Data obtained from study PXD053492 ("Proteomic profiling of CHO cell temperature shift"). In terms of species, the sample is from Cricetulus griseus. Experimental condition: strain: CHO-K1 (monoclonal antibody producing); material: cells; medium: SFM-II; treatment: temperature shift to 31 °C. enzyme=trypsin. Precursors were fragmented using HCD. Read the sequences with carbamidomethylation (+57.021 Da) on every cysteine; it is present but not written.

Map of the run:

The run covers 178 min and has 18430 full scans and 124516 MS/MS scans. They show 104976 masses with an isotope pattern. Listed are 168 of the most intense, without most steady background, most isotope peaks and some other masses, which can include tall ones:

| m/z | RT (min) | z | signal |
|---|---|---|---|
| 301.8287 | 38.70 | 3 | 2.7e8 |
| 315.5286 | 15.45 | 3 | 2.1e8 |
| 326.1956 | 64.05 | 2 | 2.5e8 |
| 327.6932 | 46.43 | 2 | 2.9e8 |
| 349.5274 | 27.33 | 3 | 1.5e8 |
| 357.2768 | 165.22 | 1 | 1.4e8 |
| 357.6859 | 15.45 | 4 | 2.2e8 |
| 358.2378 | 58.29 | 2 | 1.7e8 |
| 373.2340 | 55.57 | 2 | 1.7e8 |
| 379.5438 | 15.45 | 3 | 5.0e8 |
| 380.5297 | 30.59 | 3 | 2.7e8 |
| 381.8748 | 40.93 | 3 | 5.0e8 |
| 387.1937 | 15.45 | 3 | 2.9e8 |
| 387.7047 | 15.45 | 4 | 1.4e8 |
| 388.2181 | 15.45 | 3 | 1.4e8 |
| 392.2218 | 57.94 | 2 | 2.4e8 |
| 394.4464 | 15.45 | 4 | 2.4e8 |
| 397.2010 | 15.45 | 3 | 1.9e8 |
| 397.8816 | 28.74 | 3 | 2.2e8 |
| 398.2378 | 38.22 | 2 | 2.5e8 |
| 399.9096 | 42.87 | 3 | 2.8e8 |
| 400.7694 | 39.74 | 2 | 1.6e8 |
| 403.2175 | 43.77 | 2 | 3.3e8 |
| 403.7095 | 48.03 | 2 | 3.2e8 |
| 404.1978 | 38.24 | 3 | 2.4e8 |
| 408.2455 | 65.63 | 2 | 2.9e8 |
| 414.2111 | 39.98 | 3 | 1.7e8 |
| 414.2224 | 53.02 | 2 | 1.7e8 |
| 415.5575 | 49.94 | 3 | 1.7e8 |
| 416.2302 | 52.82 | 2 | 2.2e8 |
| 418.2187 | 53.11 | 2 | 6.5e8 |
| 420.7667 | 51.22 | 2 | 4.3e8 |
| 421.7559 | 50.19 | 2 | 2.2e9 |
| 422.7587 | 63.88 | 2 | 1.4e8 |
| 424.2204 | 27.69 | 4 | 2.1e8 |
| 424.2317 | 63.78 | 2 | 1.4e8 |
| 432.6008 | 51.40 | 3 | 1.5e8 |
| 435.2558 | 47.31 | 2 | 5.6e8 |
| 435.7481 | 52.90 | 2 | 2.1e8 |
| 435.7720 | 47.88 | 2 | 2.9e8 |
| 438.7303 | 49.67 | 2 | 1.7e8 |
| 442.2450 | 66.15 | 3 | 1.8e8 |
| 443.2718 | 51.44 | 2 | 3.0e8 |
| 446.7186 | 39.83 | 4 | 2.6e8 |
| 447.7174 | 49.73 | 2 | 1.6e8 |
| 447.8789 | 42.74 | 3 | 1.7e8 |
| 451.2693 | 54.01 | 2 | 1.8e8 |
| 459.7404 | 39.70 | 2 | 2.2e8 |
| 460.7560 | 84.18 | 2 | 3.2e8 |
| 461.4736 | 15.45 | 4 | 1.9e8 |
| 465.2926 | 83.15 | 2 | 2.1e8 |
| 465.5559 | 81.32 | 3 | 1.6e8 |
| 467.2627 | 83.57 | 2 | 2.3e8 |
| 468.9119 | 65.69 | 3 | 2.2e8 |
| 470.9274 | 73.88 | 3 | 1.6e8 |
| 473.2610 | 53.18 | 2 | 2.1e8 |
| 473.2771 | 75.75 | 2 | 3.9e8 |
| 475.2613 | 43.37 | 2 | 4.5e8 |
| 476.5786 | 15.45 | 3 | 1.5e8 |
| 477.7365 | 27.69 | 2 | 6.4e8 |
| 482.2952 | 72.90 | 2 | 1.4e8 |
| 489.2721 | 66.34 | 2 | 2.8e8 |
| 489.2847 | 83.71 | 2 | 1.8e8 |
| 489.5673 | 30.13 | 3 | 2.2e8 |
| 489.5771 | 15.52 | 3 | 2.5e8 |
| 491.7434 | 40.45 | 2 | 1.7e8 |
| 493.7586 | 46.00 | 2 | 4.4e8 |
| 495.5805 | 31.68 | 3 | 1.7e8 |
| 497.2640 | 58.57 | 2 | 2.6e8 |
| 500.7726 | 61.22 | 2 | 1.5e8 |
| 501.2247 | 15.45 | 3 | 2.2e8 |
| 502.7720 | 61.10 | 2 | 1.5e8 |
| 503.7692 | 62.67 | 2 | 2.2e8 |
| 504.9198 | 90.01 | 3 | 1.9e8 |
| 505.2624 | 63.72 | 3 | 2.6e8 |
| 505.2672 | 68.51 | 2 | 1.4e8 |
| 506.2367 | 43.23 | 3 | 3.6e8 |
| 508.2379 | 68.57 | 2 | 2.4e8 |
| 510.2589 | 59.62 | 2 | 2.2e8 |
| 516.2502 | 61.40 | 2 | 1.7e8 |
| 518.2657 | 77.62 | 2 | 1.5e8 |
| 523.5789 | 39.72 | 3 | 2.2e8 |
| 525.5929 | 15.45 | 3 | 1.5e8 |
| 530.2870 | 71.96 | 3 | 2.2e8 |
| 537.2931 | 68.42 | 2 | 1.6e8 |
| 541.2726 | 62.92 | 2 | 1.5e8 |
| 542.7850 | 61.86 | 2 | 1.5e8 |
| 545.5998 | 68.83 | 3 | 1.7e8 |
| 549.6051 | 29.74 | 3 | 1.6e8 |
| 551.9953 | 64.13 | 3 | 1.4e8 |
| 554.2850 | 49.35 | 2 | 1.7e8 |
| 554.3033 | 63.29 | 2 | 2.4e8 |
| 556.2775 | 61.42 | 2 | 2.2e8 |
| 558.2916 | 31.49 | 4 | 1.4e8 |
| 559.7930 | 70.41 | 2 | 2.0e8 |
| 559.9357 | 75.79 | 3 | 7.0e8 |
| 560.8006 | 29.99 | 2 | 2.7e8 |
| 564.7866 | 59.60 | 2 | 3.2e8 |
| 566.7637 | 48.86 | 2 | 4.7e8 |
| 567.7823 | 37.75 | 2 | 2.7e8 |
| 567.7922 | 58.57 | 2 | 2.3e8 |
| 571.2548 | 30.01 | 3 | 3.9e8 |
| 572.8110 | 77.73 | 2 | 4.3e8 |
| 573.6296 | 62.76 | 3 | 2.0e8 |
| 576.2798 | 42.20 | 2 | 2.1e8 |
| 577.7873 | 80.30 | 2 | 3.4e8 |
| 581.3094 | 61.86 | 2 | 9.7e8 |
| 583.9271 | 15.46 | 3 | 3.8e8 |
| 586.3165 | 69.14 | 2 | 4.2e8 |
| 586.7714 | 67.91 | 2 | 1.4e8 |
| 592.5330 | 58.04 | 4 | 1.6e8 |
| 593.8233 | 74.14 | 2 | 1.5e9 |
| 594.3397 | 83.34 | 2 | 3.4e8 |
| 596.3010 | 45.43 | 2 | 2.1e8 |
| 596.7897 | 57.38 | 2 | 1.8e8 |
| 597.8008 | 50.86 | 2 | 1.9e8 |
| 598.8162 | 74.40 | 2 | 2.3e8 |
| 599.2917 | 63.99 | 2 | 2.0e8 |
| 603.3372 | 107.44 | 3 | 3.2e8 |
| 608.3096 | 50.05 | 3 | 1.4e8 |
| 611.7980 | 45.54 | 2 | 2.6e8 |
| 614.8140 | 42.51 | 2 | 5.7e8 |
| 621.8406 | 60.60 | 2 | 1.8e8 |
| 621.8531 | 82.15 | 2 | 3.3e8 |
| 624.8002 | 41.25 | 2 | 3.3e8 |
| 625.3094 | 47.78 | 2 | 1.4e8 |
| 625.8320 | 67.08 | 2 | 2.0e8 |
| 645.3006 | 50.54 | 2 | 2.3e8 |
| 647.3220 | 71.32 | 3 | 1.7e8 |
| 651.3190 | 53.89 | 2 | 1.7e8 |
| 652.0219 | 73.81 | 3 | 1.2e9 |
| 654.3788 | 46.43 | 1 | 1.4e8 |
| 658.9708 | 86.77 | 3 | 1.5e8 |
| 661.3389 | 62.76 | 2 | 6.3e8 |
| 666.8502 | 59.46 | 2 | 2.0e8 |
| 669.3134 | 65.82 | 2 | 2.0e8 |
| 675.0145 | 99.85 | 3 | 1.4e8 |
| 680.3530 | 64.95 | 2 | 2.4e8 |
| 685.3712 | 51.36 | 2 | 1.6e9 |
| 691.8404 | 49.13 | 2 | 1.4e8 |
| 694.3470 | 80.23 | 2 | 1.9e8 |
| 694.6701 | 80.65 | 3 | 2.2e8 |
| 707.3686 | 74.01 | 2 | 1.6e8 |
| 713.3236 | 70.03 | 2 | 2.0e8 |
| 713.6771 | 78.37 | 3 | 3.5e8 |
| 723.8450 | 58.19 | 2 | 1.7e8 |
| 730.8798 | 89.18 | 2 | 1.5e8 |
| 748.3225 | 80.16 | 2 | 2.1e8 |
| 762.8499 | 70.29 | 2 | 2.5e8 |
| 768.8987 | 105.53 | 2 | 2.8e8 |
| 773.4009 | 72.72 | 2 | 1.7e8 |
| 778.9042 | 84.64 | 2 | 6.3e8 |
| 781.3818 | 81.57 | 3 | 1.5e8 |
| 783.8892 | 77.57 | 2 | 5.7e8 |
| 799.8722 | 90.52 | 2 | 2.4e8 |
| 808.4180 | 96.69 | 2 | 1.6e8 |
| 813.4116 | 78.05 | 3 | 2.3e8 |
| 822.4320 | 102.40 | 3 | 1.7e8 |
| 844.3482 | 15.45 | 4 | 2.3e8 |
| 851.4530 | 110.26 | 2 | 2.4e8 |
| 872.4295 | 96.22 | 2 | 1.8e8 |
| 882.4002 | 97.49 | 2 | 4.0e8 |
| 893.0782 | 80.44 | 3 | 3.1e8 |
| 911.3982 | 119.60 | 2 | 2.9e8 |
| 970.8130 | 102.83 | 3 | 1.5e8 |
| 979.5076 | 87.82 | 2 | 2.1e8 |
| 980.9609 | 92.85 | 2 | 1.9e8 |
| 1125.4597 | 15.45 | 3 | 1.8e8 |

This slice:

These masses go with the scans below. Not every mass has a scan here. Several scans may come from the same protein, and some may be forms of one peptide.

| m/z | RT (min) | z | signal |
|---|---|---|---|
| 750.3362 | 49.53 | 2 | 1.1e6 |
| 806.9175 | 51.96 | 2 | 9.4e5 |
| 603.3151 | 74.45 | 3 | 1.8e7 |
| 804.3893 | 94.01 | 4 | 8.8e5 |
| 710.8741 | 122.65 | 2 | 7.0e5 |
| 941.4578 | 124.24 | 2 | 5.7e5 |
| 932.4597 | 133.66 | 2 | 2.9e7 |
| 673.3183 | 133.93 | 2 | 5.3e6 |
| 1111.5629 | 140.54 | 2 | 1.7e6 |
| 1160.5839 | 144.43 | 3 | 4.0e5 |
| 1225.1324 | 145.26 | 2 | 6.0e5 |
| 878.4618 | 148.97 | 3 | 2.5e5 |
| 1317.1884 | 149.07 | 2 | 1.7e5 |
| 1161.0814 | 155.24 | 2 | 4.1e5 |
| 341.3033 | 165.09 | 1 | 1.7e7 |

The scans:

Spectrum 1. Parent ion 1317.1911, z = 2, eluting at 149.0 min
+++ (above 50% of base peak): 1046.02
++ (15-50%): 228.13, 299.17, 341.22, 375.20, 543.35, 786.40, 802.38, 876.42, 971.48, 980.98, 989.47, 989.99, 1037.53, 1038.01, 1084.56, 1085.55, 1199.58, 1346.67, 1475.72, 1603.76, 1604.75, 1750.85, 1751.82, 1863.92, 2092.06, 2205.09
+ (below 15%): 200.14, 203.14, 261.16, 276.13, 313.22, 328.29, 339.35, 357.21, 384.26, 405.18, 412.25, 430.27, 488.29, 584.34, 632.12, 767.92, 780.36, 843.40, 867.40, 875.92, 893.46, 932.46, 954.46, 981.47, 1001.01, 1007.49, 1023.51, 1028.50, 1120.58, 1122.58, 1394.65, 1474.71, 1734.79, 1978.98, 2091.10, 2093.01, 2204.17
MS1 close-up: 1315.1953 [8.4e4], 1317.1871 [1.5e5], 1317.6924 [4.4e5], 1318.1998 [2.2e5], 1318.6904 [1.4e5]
Peptide: KLDLNSDGQLDFQEFLNLIGGLAL - almost certain
From: Protein S100 (H671_1g3381, A0A061II04)
Peak assignments: y2 (203.14); y5 (430.27); y6 (543.35); b3 (357.21); b5 (584.34); b7 (786.40); b9 (971.48); b10 (1084.56); b11 (1199.58); b12 (1346.67); b13 (1474.71); b14 (1603.76); b14 2+ (802.38); b15 (1750.85); b15 2+ (875.92); b16 (1863.92); b16 2+ (932.46); b17 2+ (989.47); b18 2+ (1046.02); b9-NH3 (954.46); b15-NH3 2+ (867.40); b17-NH3 2+ (980.98); b18-NH3 2+ (1037.53); b20-NH3 2+ (1122.58); internal-LN-CO (200.14); internal-LN (228.13); internal-FL (261.16); internal-FQ (276.13); internal-GQL (299.17); internal-LNL (341.22); internal-FLN (375.20); internal-FQE (405.18); internal-FLNL (488.29); b15 2+ isotope (876.42); b13 isotope (1475.72)

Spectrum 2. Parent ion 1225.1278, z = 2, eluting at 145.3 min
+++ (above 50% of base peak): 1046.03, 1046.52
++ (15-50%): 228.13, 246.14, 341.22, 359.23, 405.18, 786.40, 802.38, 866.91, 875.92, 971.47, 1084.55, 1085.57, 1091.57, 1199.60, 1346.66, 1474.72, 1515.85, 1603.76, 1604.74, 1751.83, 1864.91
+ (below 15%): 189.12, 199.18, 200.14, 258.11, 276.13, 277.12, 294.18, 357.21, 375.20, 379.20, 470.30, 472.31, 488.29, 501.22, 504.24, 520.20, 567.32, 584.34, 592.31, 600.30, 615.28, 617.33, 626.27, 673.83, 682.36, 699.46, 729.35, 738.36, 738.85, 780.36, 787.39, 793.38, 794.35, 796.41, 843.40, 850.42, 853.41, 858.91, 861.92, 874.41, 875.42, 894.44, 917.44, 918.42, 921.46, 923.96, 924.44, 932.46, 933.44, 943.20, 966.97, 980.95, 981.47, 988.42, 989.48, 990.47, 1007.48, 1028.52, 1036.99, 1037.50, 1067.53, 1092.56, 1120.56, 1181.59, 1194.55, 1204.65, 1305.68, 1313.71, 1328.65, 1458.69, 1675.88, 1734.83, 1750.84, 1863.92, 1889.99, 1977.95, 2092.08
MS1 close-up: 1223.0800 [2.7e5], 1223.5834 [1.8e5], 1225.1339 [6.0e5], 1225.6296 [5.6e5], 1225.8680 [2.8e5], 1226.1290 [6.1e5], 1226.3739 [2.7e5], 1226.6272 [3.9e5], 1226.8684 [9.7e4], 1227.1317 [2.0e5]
Against scan 1, the neutral mass is about 184.13 Da lighter. Recurring here: scan 1's b14, b14 2+, b15, b15 2+, b16, b16 2+, b17 2+ and b18 2+. Shifted by that mass: scan 1's y5 to 246.14 (y3 here), y6 to 359.23 (y4 here).
Peptide: KLDLNSDGQLDFQEFLNLIGGL - almost certain
From: Protein S100 (H671_1g3381, A0A061II04)
Peak assignments: y2 (189.12); y3 (246.14); y4 (359.23); y5 (472.31); b3 (357.21); b4 (470.30); b5 (584.34); b7 (786.40); b9 (971.47); b10 (1084.55); b11 (1199.60); b11 2+ (600.30); b12 (1346.66); b12 2+ (673.83); b13 (1474.72); b14 (1603.76); b14 2+ (802.38); b15 (1750.84); b15 2+ (875.92); b16 (1863.92); b16 2+ (932.46); b17 (1977.95); b17 2+ (989.48); b18 2+ (1046.03); y3-H2O (228.13); y4-H2O (341.22); b5-NH3 (567.32); b10-NH3 (1067.53); b11-H2O (1181.59); b12-H2O (1328.65); b13-NH3 2+ (729.35); b14-H2O 2+ (793.38); b15-H2O 2+ (866.91); b16-NH3 2+ (923.96); b17-NH3 2+ (980.95); b18-NH3 2+ (1037.50); internal-QE (258.11); internal-FQ (276.13); internal-EF (277.12); internal-FLN (375.20); internal-FQE (405.18); internal-QLDF (504.24); internal-DFQE (520.20)

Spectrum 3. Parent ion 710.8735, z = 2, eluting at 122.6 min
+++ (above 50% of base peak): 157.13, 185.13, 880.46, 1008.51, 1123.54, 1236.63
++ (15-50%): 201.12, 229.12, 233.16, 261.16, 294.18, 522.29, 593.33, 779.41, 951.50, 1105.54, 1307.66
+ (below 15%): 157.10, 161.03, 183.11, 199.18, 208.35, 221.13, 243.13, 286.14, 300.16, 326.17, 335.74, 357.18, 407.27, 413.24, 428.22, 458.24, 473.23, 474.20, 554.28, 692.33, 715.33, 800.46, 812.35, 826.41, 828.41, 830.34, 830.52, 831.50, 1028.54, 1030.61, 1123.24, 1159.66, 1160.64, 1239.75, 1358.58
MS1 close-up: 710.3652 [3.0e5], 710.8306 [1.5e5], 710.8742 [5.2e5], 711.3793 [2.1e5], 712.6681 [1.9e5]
Peptide: LALDGATWADIFK - almost certain
From: Phospholipase B-like (Plbd2, G3I6T1)
Peak assignments: y2 (294.18); y3 (407.27); y4 (522.29); y5 (593.33); y6 (779.41); y7 (880.46); y8 (951.50); y9 (1008.51); y10 (1123.54); y11 (1236.63); y12 (1307.66); b2 (185.13); b4 (413.24); y10-H2O (1105.54); a2 (157.13); internal-LD-CO (201.12); internal-LD (229.12); internal-IF-CO (233.16); internal-IF (261.16); internal-LDG (286.14); internal-ALD (300.16); internal-ALDG (357.18); internal-TWAD (474.20)

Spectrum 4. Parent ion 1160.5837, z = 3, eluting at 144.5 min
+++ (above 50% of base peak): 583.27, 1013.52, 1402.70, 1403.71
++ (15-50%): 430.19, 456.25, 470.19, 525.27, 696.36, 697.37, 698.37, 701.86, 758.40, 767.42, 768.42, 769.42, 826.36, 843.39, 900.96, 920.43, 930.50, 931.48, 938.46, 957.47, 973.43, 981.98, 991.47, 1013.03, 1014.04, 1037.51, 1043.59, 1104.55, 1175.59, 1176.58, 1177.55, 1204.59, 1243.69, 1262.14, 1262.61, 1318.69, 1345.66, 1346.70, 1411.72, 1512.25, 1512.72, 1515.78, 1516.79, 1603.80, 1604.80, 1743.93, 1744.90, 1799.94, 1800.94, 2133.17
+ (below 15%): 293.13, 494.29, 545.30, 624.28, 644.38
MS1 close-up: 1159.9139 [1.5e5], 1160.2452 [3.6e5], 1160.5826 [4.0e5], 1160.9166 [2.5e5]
Peptide: LDLNSDGQLDFQEFLN[Deamidated]LIGGLALACHESFLK picked at isotope +1 - about even or LDLNSDGQLDFQEFLNLIGGLALACHESFLK picked at isotope +2 - less likely or LDLNSDGQLDFQ[Deamidated]EFLNLIGGLALACHESFLK picked at isotope +1 - less likely
The 1 Da shift has two readings: isotope or deamidation.
From: Protein S100 (H671_1g3381, A0A061II04)
Peak assignments (best match): y4 (494.29); y7 (920.43); y8 (991.47); y9 (1104.55); y10 (1175.59); y13 (1402.70); y13 2+ (701.86); y14 (1515.78); y14 2+ (758.40); y16 (1743.93); y22 2+ (1262.14); y23 2+ (1318.69); y27 2+ (1512.25); b4 (456.25); b8 (843.39); b5-H2O (525.27); b8-NH3 (826.36); b9-H2O (938.46); internal-DLNS (430.19); y13 isotope (1403.71); y14 isotope (1516.79)

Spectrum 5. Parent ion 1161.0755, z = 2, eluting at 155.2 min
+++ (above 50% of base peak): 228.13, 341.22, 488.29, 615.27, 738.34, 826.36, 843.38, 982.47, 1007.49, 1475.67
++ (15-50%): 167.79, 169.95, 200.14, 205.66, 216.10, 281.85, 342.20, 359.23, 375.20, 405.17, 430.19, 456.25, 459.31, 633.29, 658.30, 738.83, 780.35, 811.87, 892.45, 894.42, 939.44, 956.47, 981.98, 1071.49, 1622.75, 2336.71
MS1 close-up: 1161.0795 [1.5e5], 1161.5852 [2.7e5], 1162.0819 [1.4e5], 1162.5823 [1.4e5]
Relative to scan 2, this peptide measures about 128.10 Da lighter. Shared peaks include scan 2's y4. Moved by the same mass: that scan's b4 to 342.20 (b3 here), b7 to 658.30 (b6 here), b9 to 843.38 (b8 here), b11 to 1071.49 (b10 here), b14 to 1475.67 (b13 here).
Peptide: LDLNSDGQLDFQEFLNLIGGL - highly likely
From: Protein S100 (H671_1g3381, A0A061II04)
Peak assignments: y4 (359.23); b3 (342.20); b4 (456.25); b6 (658.30); b8 (843.38); b9 (956.47); b10 (1071.49); b13 (1475.67); b14 (1622.75); y3-H2O (228.13); y4-H2O (341.22); b8-NH3 (826.36); b9-NH3 (939.44); internal-FLN (375.20); internal-FQE (405.17); internal-DLNS (430.19); internal-FLNL (488.29)

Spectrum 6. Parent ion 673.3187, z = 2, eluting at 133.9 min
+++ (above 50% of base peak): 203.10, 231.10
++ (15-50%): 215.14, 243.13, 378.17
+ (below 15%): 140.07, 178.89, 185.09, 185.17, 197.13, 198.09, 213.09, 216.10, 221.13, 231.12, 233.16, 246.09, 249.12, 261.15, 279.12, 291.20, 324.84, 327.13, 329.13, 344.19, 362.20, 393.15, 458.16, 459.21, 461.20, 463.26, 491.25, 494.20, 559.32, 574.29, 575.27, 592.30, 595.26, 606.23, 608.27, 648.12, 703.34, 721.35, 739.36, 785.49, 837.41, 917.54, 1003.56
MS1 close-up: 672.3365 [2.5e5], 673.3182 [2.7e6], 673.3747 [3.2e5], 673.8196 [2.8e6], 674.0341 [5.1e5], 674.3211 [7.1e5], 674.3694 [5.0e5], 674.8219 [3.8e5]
Peptide: TEFLTFMNTEL - almost certain
From: Protein S100 (H671_1g3381, A0A061II04)
Peak assignments: y2 (261.15); b2 (231.10); b3 (378.17); b4 (491.25); b5 (592.30); b6 (739.36); y2-H2O (243.13); y4-NH3 (459.21); b2-H2O (213.09); b5-H2O (574.29); b6-H2O (721.35); a2 (203.10); internal-LT-H2O (197.13); internal-NT-H2O (198.09); internal-LT (215.14); internal-NT (216.10); internal-TF-CO (221.13); internal-MN (246.09); internal-TF (249.12); internal-FM (279.12)

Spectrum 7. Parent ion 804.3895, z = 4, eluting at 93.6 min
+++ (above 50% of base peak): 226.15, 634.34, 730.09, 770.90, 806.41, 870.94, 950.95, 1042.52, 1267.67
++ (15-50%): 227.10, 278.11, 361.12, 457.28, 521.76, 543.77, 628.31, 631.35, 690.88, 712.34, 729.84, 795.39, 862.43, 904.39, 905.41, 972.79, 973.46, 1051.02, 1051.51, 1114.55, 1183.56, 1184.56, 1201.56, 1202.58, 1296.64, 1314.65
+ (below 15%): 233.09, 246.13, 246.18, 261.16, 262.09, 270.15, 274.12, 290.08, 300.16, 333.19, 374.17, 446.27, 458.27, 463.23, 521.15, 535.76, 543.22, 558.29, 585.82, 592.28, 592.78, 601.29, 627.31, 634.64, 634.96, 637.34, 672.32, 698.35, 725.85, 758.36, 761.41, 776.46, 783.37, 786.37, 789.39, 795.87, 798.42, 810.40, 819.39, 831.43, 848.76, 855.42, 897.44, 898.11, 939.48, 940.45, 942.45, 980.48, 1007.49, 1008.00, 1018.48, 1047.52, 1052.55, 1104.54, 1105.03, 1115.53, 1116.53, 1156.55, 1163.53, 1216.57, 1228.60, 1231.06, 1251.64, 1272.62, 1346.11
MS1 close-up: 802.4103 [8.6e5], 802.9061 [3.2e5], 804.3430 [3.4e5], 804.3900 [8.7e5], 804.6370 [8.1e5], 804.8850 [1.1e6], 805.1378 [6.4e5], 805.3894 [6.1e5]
Peptide: YNNFLHDPLSLCEACIPKPNAENAISAR - almost certain
From: Phospholipase B-like (Plbd2, G3I6T1)
Peak assignments: y3 (333.19); y4 (446.27); y6 (631.35); y8 (831.43); y10 (1042.52); y10 2+ (521.76); y11 2+ (585.82); y12 (1267.67); y12 2+ (634.34); y13 2+ (690.88); y14 2+ (770.90); y15 2+ (806.41); y16 2+ (870.94); y17 2+ (950.95); y18 2+ (1007.49); y19 2+ (1051.02); b2 (278.11); b7 (904.39); b9 (1114.55); b10 (1201.56); b10 2+ (601.29); b11 (1314.65); b20 3+ (795.39); y16-NH3 2+ (862.43); y17-NH3 2+ (942.45); b10-H2O (1183.56); b10-H2O 2+ (592.28); b10-NH3 2+ (592.78); b11-H2O (1296.64); internal-PK (226.15); internal-LC-CO (246.13); internal-CE-CO (262.09); internal-LC (274.12); internal-CE (290.08); internal-CEA (361.12); b10-H2O isotope (1184.56)

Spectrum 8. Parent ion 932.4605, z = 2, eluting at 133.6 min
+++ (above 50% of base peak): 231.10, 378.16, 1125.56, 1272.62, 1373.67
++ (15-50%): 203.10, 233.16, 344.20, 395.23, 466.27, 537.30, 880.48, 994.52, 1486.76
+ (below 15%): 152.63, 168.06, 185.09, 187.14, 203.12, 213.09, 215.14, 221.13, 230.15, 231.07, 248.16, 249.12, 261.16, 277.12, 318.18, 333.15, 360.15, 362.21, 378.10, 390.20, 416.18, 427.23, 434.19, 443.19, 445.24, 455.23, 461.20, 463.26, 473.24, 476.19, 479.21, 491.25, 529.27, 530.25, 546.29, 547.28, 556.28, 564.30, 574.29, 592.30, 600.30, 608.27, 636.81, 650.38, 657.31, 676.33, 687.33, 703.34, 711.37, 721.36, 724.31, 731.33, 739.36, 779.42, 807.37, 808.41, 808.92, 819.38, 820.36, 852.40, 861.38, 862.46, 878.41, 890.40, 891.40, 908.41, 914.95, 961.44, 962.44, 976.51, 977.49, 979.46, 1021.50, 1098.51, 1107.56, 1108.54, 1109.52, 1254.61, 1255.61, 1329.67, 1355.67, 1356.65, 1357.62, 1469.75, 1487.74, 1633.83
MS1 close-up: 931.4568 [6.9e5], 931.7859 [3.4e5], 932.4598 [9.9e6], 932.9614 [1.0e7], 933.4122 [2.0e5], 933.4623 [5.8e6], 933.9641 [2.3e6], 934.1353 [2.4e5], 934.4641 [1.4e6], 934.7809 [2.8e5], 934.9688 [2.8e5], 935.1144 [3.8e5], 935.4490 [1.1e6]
Relative to scan 6, the neutral mass is about 518.28 Da heavier. The peaks in common include that scan's b2, b3, b4, b5 and b6. Moved by the same mass: that scan's y2 to 779.42 (y7 here).
Peptide: TEFLTFMNTELAAFTK - almost certain
From: Protein S100 (H671_1g3381, A0A061II04)
Peak assignments: y2 (248.16); y3 (395.23); y4 (466.27); y5 (537.30); y6 (650.38); y7 (779.42); y8 (880.48); y9 (994.52); y10 (1125.56); y11 (1272.62); y11 2+ (636.81); y12 (1373.67); y12 2+ (687.33); y13 (1486.76); y14 (1633.83); b2 (231.10); b3 (378.16); b4 (491.25); b5 (592.30); b6 (739.36); y2-H2O (230.15); y8-H2O (862.46); y9-H2O (976.51); y9-NH3 (977.49); y10-H2O (1107.56); y10-NH3 (1108.54); y11-H2O (1254.61); y12-H2O (1355.67); y12-NH3 (1356.65); y14-H2O 2+ (808.41); b2-H2O (213.09); b3-H2O (360.15); b4-H2O (473.24); b5-H2O (574.29); b6-H2O (721.36); b7-H2O (852.40); a2 (203.10); a4 (463.26); a5 (564.30); a6 (711.37); internal-LT-CO (187.14); internal-LT (215.14); internal-TF-CO (221.13); internal-FL-CO (233.16); internal-TF (249.12); internal-FL (261.16); internal-EF (277.12); internal-FLT-H2O (344.20); internal-FLT (362.21); internal-EFL (390.20); y11-H2O isotope (1255.61)

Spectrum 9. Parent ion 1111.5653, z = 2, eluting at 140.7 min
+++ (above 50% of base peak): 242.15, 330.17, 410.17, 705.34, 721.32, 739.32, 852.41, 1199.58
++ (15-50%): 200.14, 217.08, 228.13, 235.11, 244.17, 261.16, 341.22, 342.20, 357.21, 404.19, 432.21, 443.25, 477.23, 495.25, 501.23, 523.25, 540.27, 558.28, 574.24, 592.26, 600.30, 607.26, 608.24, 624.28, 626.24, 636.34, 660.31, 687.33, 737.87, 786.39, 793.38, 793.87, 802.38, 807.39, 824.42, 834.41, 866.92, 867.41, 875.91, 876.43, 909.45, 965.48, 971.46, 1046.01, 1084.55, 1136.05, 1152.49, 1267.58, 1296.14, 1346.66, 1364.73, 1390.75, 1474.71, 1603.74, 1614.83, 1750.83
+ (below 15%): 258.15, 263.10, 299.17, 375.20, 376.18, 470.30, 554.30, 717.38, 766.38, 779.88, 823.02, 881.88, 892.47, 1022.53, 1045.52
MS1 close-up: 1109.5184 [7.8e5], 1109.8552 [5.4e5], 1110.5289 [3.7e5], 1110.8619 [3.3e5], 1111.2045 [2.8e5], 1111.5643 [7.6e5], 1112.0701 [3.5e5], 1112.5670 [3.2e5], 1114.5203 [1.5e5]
Relative to scan 2, the neutral mass is about 227.12 Da lighter. Recurring here: that scan's b11 2+, b12, b13, b14, b14 2+, b15, b15 2+ and b18 2+.
Peptide: KLDLNSDGQLDFQEFLNLI - almost certain
From: Protein S100 (H671_1g3381, A0A061II04)
Peak assignments: b3 (357.21); b4 (470.30); b7 (786.39); b9 (971.46); b10 (1084.55); b11 (1199.58); b11 2+ (600.30); b12 (1346.66); b13 (1474.71); b13 2+ (737.87); b14 (1603.74); b14 2+ (802.38); b15 (1750.83); b15 2+ (875.91); b18 2+ (1046.01); y3-H2O (341.22); y3-NH3 (342.20); b9-H2O 2+ (477.23); b14-H2O 2+ (793.38); b14-NH3 2+ (793.87); b15-H2O 2+ (866.92); b15-NH3 2+ (867.41); internal-GQL (299.17); internal-FLN (375.20)

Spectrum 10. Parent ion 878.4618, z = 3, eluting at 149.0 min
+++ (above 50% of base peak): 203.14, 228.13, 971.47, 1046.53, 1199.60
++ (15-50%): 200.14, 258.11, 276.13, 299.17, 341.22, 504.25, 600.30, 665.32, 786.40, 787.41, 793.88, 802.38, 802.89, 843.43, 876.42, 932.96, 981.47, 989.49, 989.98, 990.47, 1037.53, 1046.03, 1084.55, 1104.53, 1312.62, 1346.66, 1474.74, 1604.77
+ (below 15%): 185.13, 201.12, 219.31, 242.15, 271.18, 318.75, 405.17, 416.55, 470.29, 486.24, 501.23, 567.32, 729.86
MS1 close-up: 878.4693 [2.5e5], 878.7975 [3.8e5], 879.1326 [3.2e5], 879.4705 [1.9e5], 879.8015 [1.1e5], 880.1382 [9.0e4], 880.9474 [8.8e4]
Same neutral mass as scan 1, in a different charge state and at about the same time. The peaks in common include that scan's b10, b11, b12, b13, b14 2+, b17 2+, b18 2+ and y2.
Peptide: KLDLNSDGQLDFQEFLNLIGGLAL - almost certain
From: Protein S100 (H671_1g3381, A0A061II04)
Peak assignments: y2 (203.14); b4 (470.29); b7 (786.40); b8 (843.43); b9 (971.47); b9 2+ (486.24); b10 (1084.55); b11 (1199.60); b11 2+ (600.30); b12 (1346.66); b13 (1474.74); b14 2+ (802.38); b17 2+ (989.49); b18 2+ (1046.03); y2-H2O (185.13); b5-NH3 (567.32); b12-NH3 2+ (665.32); b14-NH3 2+ (793.88); internal-LN-CO (200.14); internal-LN (228.13); internal-QL (242.15); internal-QE (258.11); internal-FQ (276.13); internal-GQL (299.17); internal-LNL (341.22); b17 2+ isotope (989.98)

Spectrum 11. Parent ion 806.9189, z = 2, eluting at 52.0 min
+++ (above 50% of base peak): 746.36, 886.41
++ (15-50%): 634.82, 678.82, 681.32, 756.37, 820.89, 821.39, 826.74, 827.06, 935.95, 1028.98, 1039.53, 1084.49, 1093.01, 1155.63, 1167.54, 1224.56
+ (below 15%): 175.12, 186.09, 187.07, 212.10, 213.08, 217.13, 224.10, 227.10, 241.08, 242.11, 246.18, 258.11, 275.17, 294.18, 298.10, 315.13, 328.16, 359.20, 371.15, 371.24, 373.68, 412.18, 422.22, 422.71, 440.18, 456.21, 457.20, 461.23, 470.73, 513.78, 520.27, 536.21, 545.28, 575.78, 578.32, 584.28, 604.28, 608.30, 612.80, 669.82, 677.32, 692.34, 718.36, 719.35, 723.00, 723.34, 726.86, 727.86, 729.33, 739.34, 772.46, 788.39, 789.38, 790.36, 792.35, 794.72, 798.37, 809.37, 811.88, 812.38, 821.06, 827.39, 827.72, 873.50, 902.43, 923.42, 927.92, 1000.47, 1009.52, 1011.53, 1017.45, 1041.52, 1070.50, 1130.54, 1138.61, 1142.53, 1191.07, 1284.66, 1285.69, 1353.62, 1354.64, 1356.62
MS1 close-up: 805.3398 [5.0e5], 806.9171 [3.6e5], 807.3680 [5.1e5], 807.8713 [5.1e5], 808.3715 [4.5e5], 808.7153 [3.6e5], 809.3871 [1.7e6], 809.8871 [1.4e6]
Peptide: AAGQEPNATEGQLVVK picked at isotope +1 - about even
From: Retinol dehydrogenase 14 (Rdh14, A0A8C2N5B7), if the peptide is right
Peak assignments: y2 (246.18); y7 (772.46); y8 (873.50); y11 (1155.63); y11 2+ (578.32); y12 (1284.66); b4 (328.16); b5 (457.20); b8 (739.34); y11-NH3 (1138.61); y14-NH3 2+ (726.86); b5-NH3 (440.18)

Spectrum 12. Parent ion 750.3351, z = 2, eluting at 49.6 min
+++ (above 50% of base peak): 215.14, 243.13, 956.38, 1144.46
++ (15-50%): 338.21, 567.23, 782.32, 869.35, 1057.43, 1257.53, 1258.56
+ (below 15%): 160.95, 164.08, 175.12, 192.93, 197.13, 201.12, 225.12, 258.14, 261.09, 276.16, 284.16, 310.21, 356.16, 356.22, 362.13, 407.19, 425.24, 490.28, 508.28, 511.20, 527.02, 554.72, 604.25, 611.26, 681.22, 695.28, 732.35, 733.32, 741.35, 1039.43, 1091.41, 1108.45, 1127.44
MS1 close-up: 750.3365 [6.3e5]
Peptide: ELLSTSSSQCMEK - almost certain
From: WD repeat-containing protein 91 (Wdr91, A0A8C2MVL0)
Peak assignments: y2 (276.16); y3 (407.19); y4 (567.23); y5 (695.28); y6 (782.32); y7 (869.35); y8 (956.38); y9 (1057.43); y10 (1144.46); b2 (243.13); b3 (356.22); y2-H2O (258.14); y10-NH3 (1127.44); b2-H2O (225.12); b3-H2O (338.21); b4-H2O (425.24); a2 (215.14); internal-LS (201.12); internal-ME (261.09)

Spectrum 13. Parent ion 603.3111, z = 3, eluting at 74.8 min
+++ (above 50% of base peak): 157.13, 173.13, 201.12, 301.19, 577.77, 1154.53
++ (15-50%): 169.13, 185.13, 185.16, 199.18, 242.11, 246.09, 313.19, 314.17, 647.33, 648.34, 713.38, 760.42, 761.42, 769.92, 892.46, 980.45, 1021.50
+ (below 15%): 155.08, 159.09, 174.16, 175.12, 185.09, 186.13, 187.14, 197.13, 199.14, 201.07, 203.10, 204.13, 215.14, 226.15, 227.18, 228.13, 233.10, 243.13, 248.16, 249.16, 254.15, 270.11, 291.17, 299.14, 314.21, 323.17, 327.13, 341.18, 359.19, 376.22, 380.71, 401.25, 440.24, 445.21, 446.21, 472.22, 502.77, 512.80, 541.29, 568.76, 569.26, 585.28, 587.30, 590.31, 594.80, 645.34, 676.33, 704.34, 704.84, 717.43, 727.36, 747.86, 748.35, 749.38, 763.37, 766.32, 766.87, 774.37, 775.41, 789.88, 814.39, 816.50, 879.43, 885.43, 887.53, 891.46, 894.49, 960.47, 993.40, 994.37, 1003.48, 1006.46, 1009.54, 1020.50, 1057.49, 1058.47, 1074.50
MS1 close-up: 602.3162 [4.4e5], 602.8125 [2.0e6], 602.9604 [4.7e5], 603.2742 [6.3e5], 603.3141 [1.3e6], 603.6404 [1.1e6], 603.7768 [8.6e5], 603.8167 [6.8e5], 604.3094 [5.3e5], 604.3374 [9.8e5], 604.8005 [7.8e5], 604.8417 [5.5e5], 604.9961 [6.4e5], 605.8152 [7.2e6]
Peptide: SLLSGPVPGDASWTHQR - highly likely
From: WD repeat-containing protein 91 (Wdr91, A0A8C2MVL0)
Peak assignments: y1 (175.12); y3 (440.24); y4 (541.29); y5 (727.36); y6 (814.39); y7 (885.43); y9 (1057.49); y10 (1154.53); y10 2+ (577.77); y13 2+ (704.34); y14 2+ (747.86); b2 (201.12); b3 (314.21); y10-H2O 2+ (568.76); y10-NH3 2+ (569.26); a2 (173.13); internal-SGP (242.11); internal-GPV (254.15); internal-PGD (270.11); internal-SGPV (341.18); Imm-W (159.09); y13 2+ isotope (704.84)

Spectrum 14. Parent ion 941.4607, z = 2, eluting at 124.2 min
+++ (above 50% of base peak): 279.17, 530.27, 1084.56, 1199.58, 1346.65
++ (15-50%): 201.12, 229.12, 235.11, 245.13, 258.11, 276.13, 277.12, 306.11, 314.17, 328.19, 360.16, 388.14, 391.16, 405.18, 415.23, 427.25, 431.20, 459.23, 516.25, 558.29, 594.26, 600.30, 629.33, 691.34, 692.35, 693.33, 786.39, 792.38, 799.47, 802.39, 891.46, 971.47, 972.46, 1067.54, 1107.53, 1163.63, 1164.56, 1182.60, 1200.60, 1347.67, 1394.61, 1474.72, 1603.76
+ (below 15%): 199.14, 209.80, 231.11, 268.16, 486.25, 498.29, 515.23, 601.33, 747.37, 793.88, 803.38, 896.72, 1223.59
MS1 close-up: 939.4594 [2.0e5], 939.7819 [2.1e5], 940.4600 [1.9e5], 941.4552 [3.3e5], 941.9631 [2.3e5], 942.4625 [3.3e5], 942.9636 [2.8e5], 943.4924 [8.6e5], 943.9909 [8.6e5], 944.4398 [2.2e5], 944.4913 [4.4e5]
Relative to scan 9, the neutral mass is about 340.21 Da lighter. The peaks in common include scan 9's b9, b10, b11, b11 2+, b12, b13, b14 and b14 2+.
Peptide: KLDLNSDGQLDFQEFL - highly likely
From: Protein S100 (H671_1g3381, A0A061II04)
Peak assignments: y2 (279.17); b7 (786.39); b9 (971.47); b9 2+ (486.25); b10 (1084.56); b11 (1199.58); b11 2+ (600.30); b12 (1346.65); b13 (1474.72); b14 (1603.76); b14 2+ (802.39); y12-H2O (1394.61); b10-NH3 (1067.54); b14-NH3 2+ (793.88); internal-SDGQ (388.14); internal-DFQ (391.16); internal-FQE (405.18)

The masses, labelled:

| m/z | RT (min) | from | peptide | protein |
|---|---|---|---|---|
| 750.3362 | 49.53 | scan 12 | ELLSTSSSQCMEK | Wdr91 |
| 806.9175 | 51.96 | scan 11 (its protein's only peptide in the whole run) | AAGQEPNATEGQLVVK picked at isotope +1 (uncertain) | Rdh14, if the peptide is right (rests on one peptide) |
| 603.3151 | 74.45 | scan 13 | SLLSGPVPGDASWTHQR | Wdr91 |
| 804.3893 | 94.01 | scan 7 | YNNFLHDPLSLCEACIPKPNAENAISAR | Plbd2 |
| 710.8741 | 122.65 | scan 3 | LALDGATWADIFK | Plbd2 |
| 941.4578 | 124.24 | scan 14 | KLDLNSDGQLDFQEFL | Protein S100 (A0A061II04) |
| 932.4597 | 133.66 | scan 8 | TEFLTFMNTELAAFTK | Protein S100 (A0A061II04) |
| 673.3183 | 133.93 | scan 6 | TEFLTFMNTEL | Protein S100 (A0A061II04) |
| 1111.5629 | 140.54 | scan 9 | KLDLNSDGQLDFQEFLNLI | Protein S100 (A0A061II04) |
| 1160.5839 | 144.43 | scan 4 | LDLNSDGQLDFQEFLN[Deamidated]LIGGLALACHESFLK picked at isotope +1 (uncertain) | Protein S100 (A0A061II04) |
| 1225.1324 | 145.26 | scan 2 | KLDLNSDGQLDFQEFLNLIGGL | Protein S100 (A0A061II04) |
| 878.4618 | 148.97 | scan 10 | KLDLNSDGQLDFQEFLNLIGGLAL | Protein S100 (A0A061II04) |
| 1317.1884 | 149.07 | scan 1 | KLDLNSDGQLDFQEFLNLIGGLAL | Protein S100 (A0A061II04) |
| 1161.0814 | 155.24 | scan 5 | LDLNSDGQLDFQEFLNLIGGL | Protein S100 (A0A061II04) |
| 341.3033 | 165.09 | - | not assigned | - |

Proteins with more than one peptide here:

- Scans 1, 2, 4, 5, 6, 8, 9, 10 and 14: 8 peptides of Protein S100 (H671_1g3381, A0A061II04). These scans cover residues 34-49 and 69-100 of its 106 residues.
- Scans 3 and 7: 2 peptides of Phospholipase B-like (Plbd2, G3I6T1). These scans cover residues 351-363 and 477-504 of its 585 residues.
- Scans 12 and 13: 2 peptides of WD repeat-containing protein 91 (Wdr91, A0A8C2MVL0). These scans cover residues 313-329 and 342-354 of its 745 residues.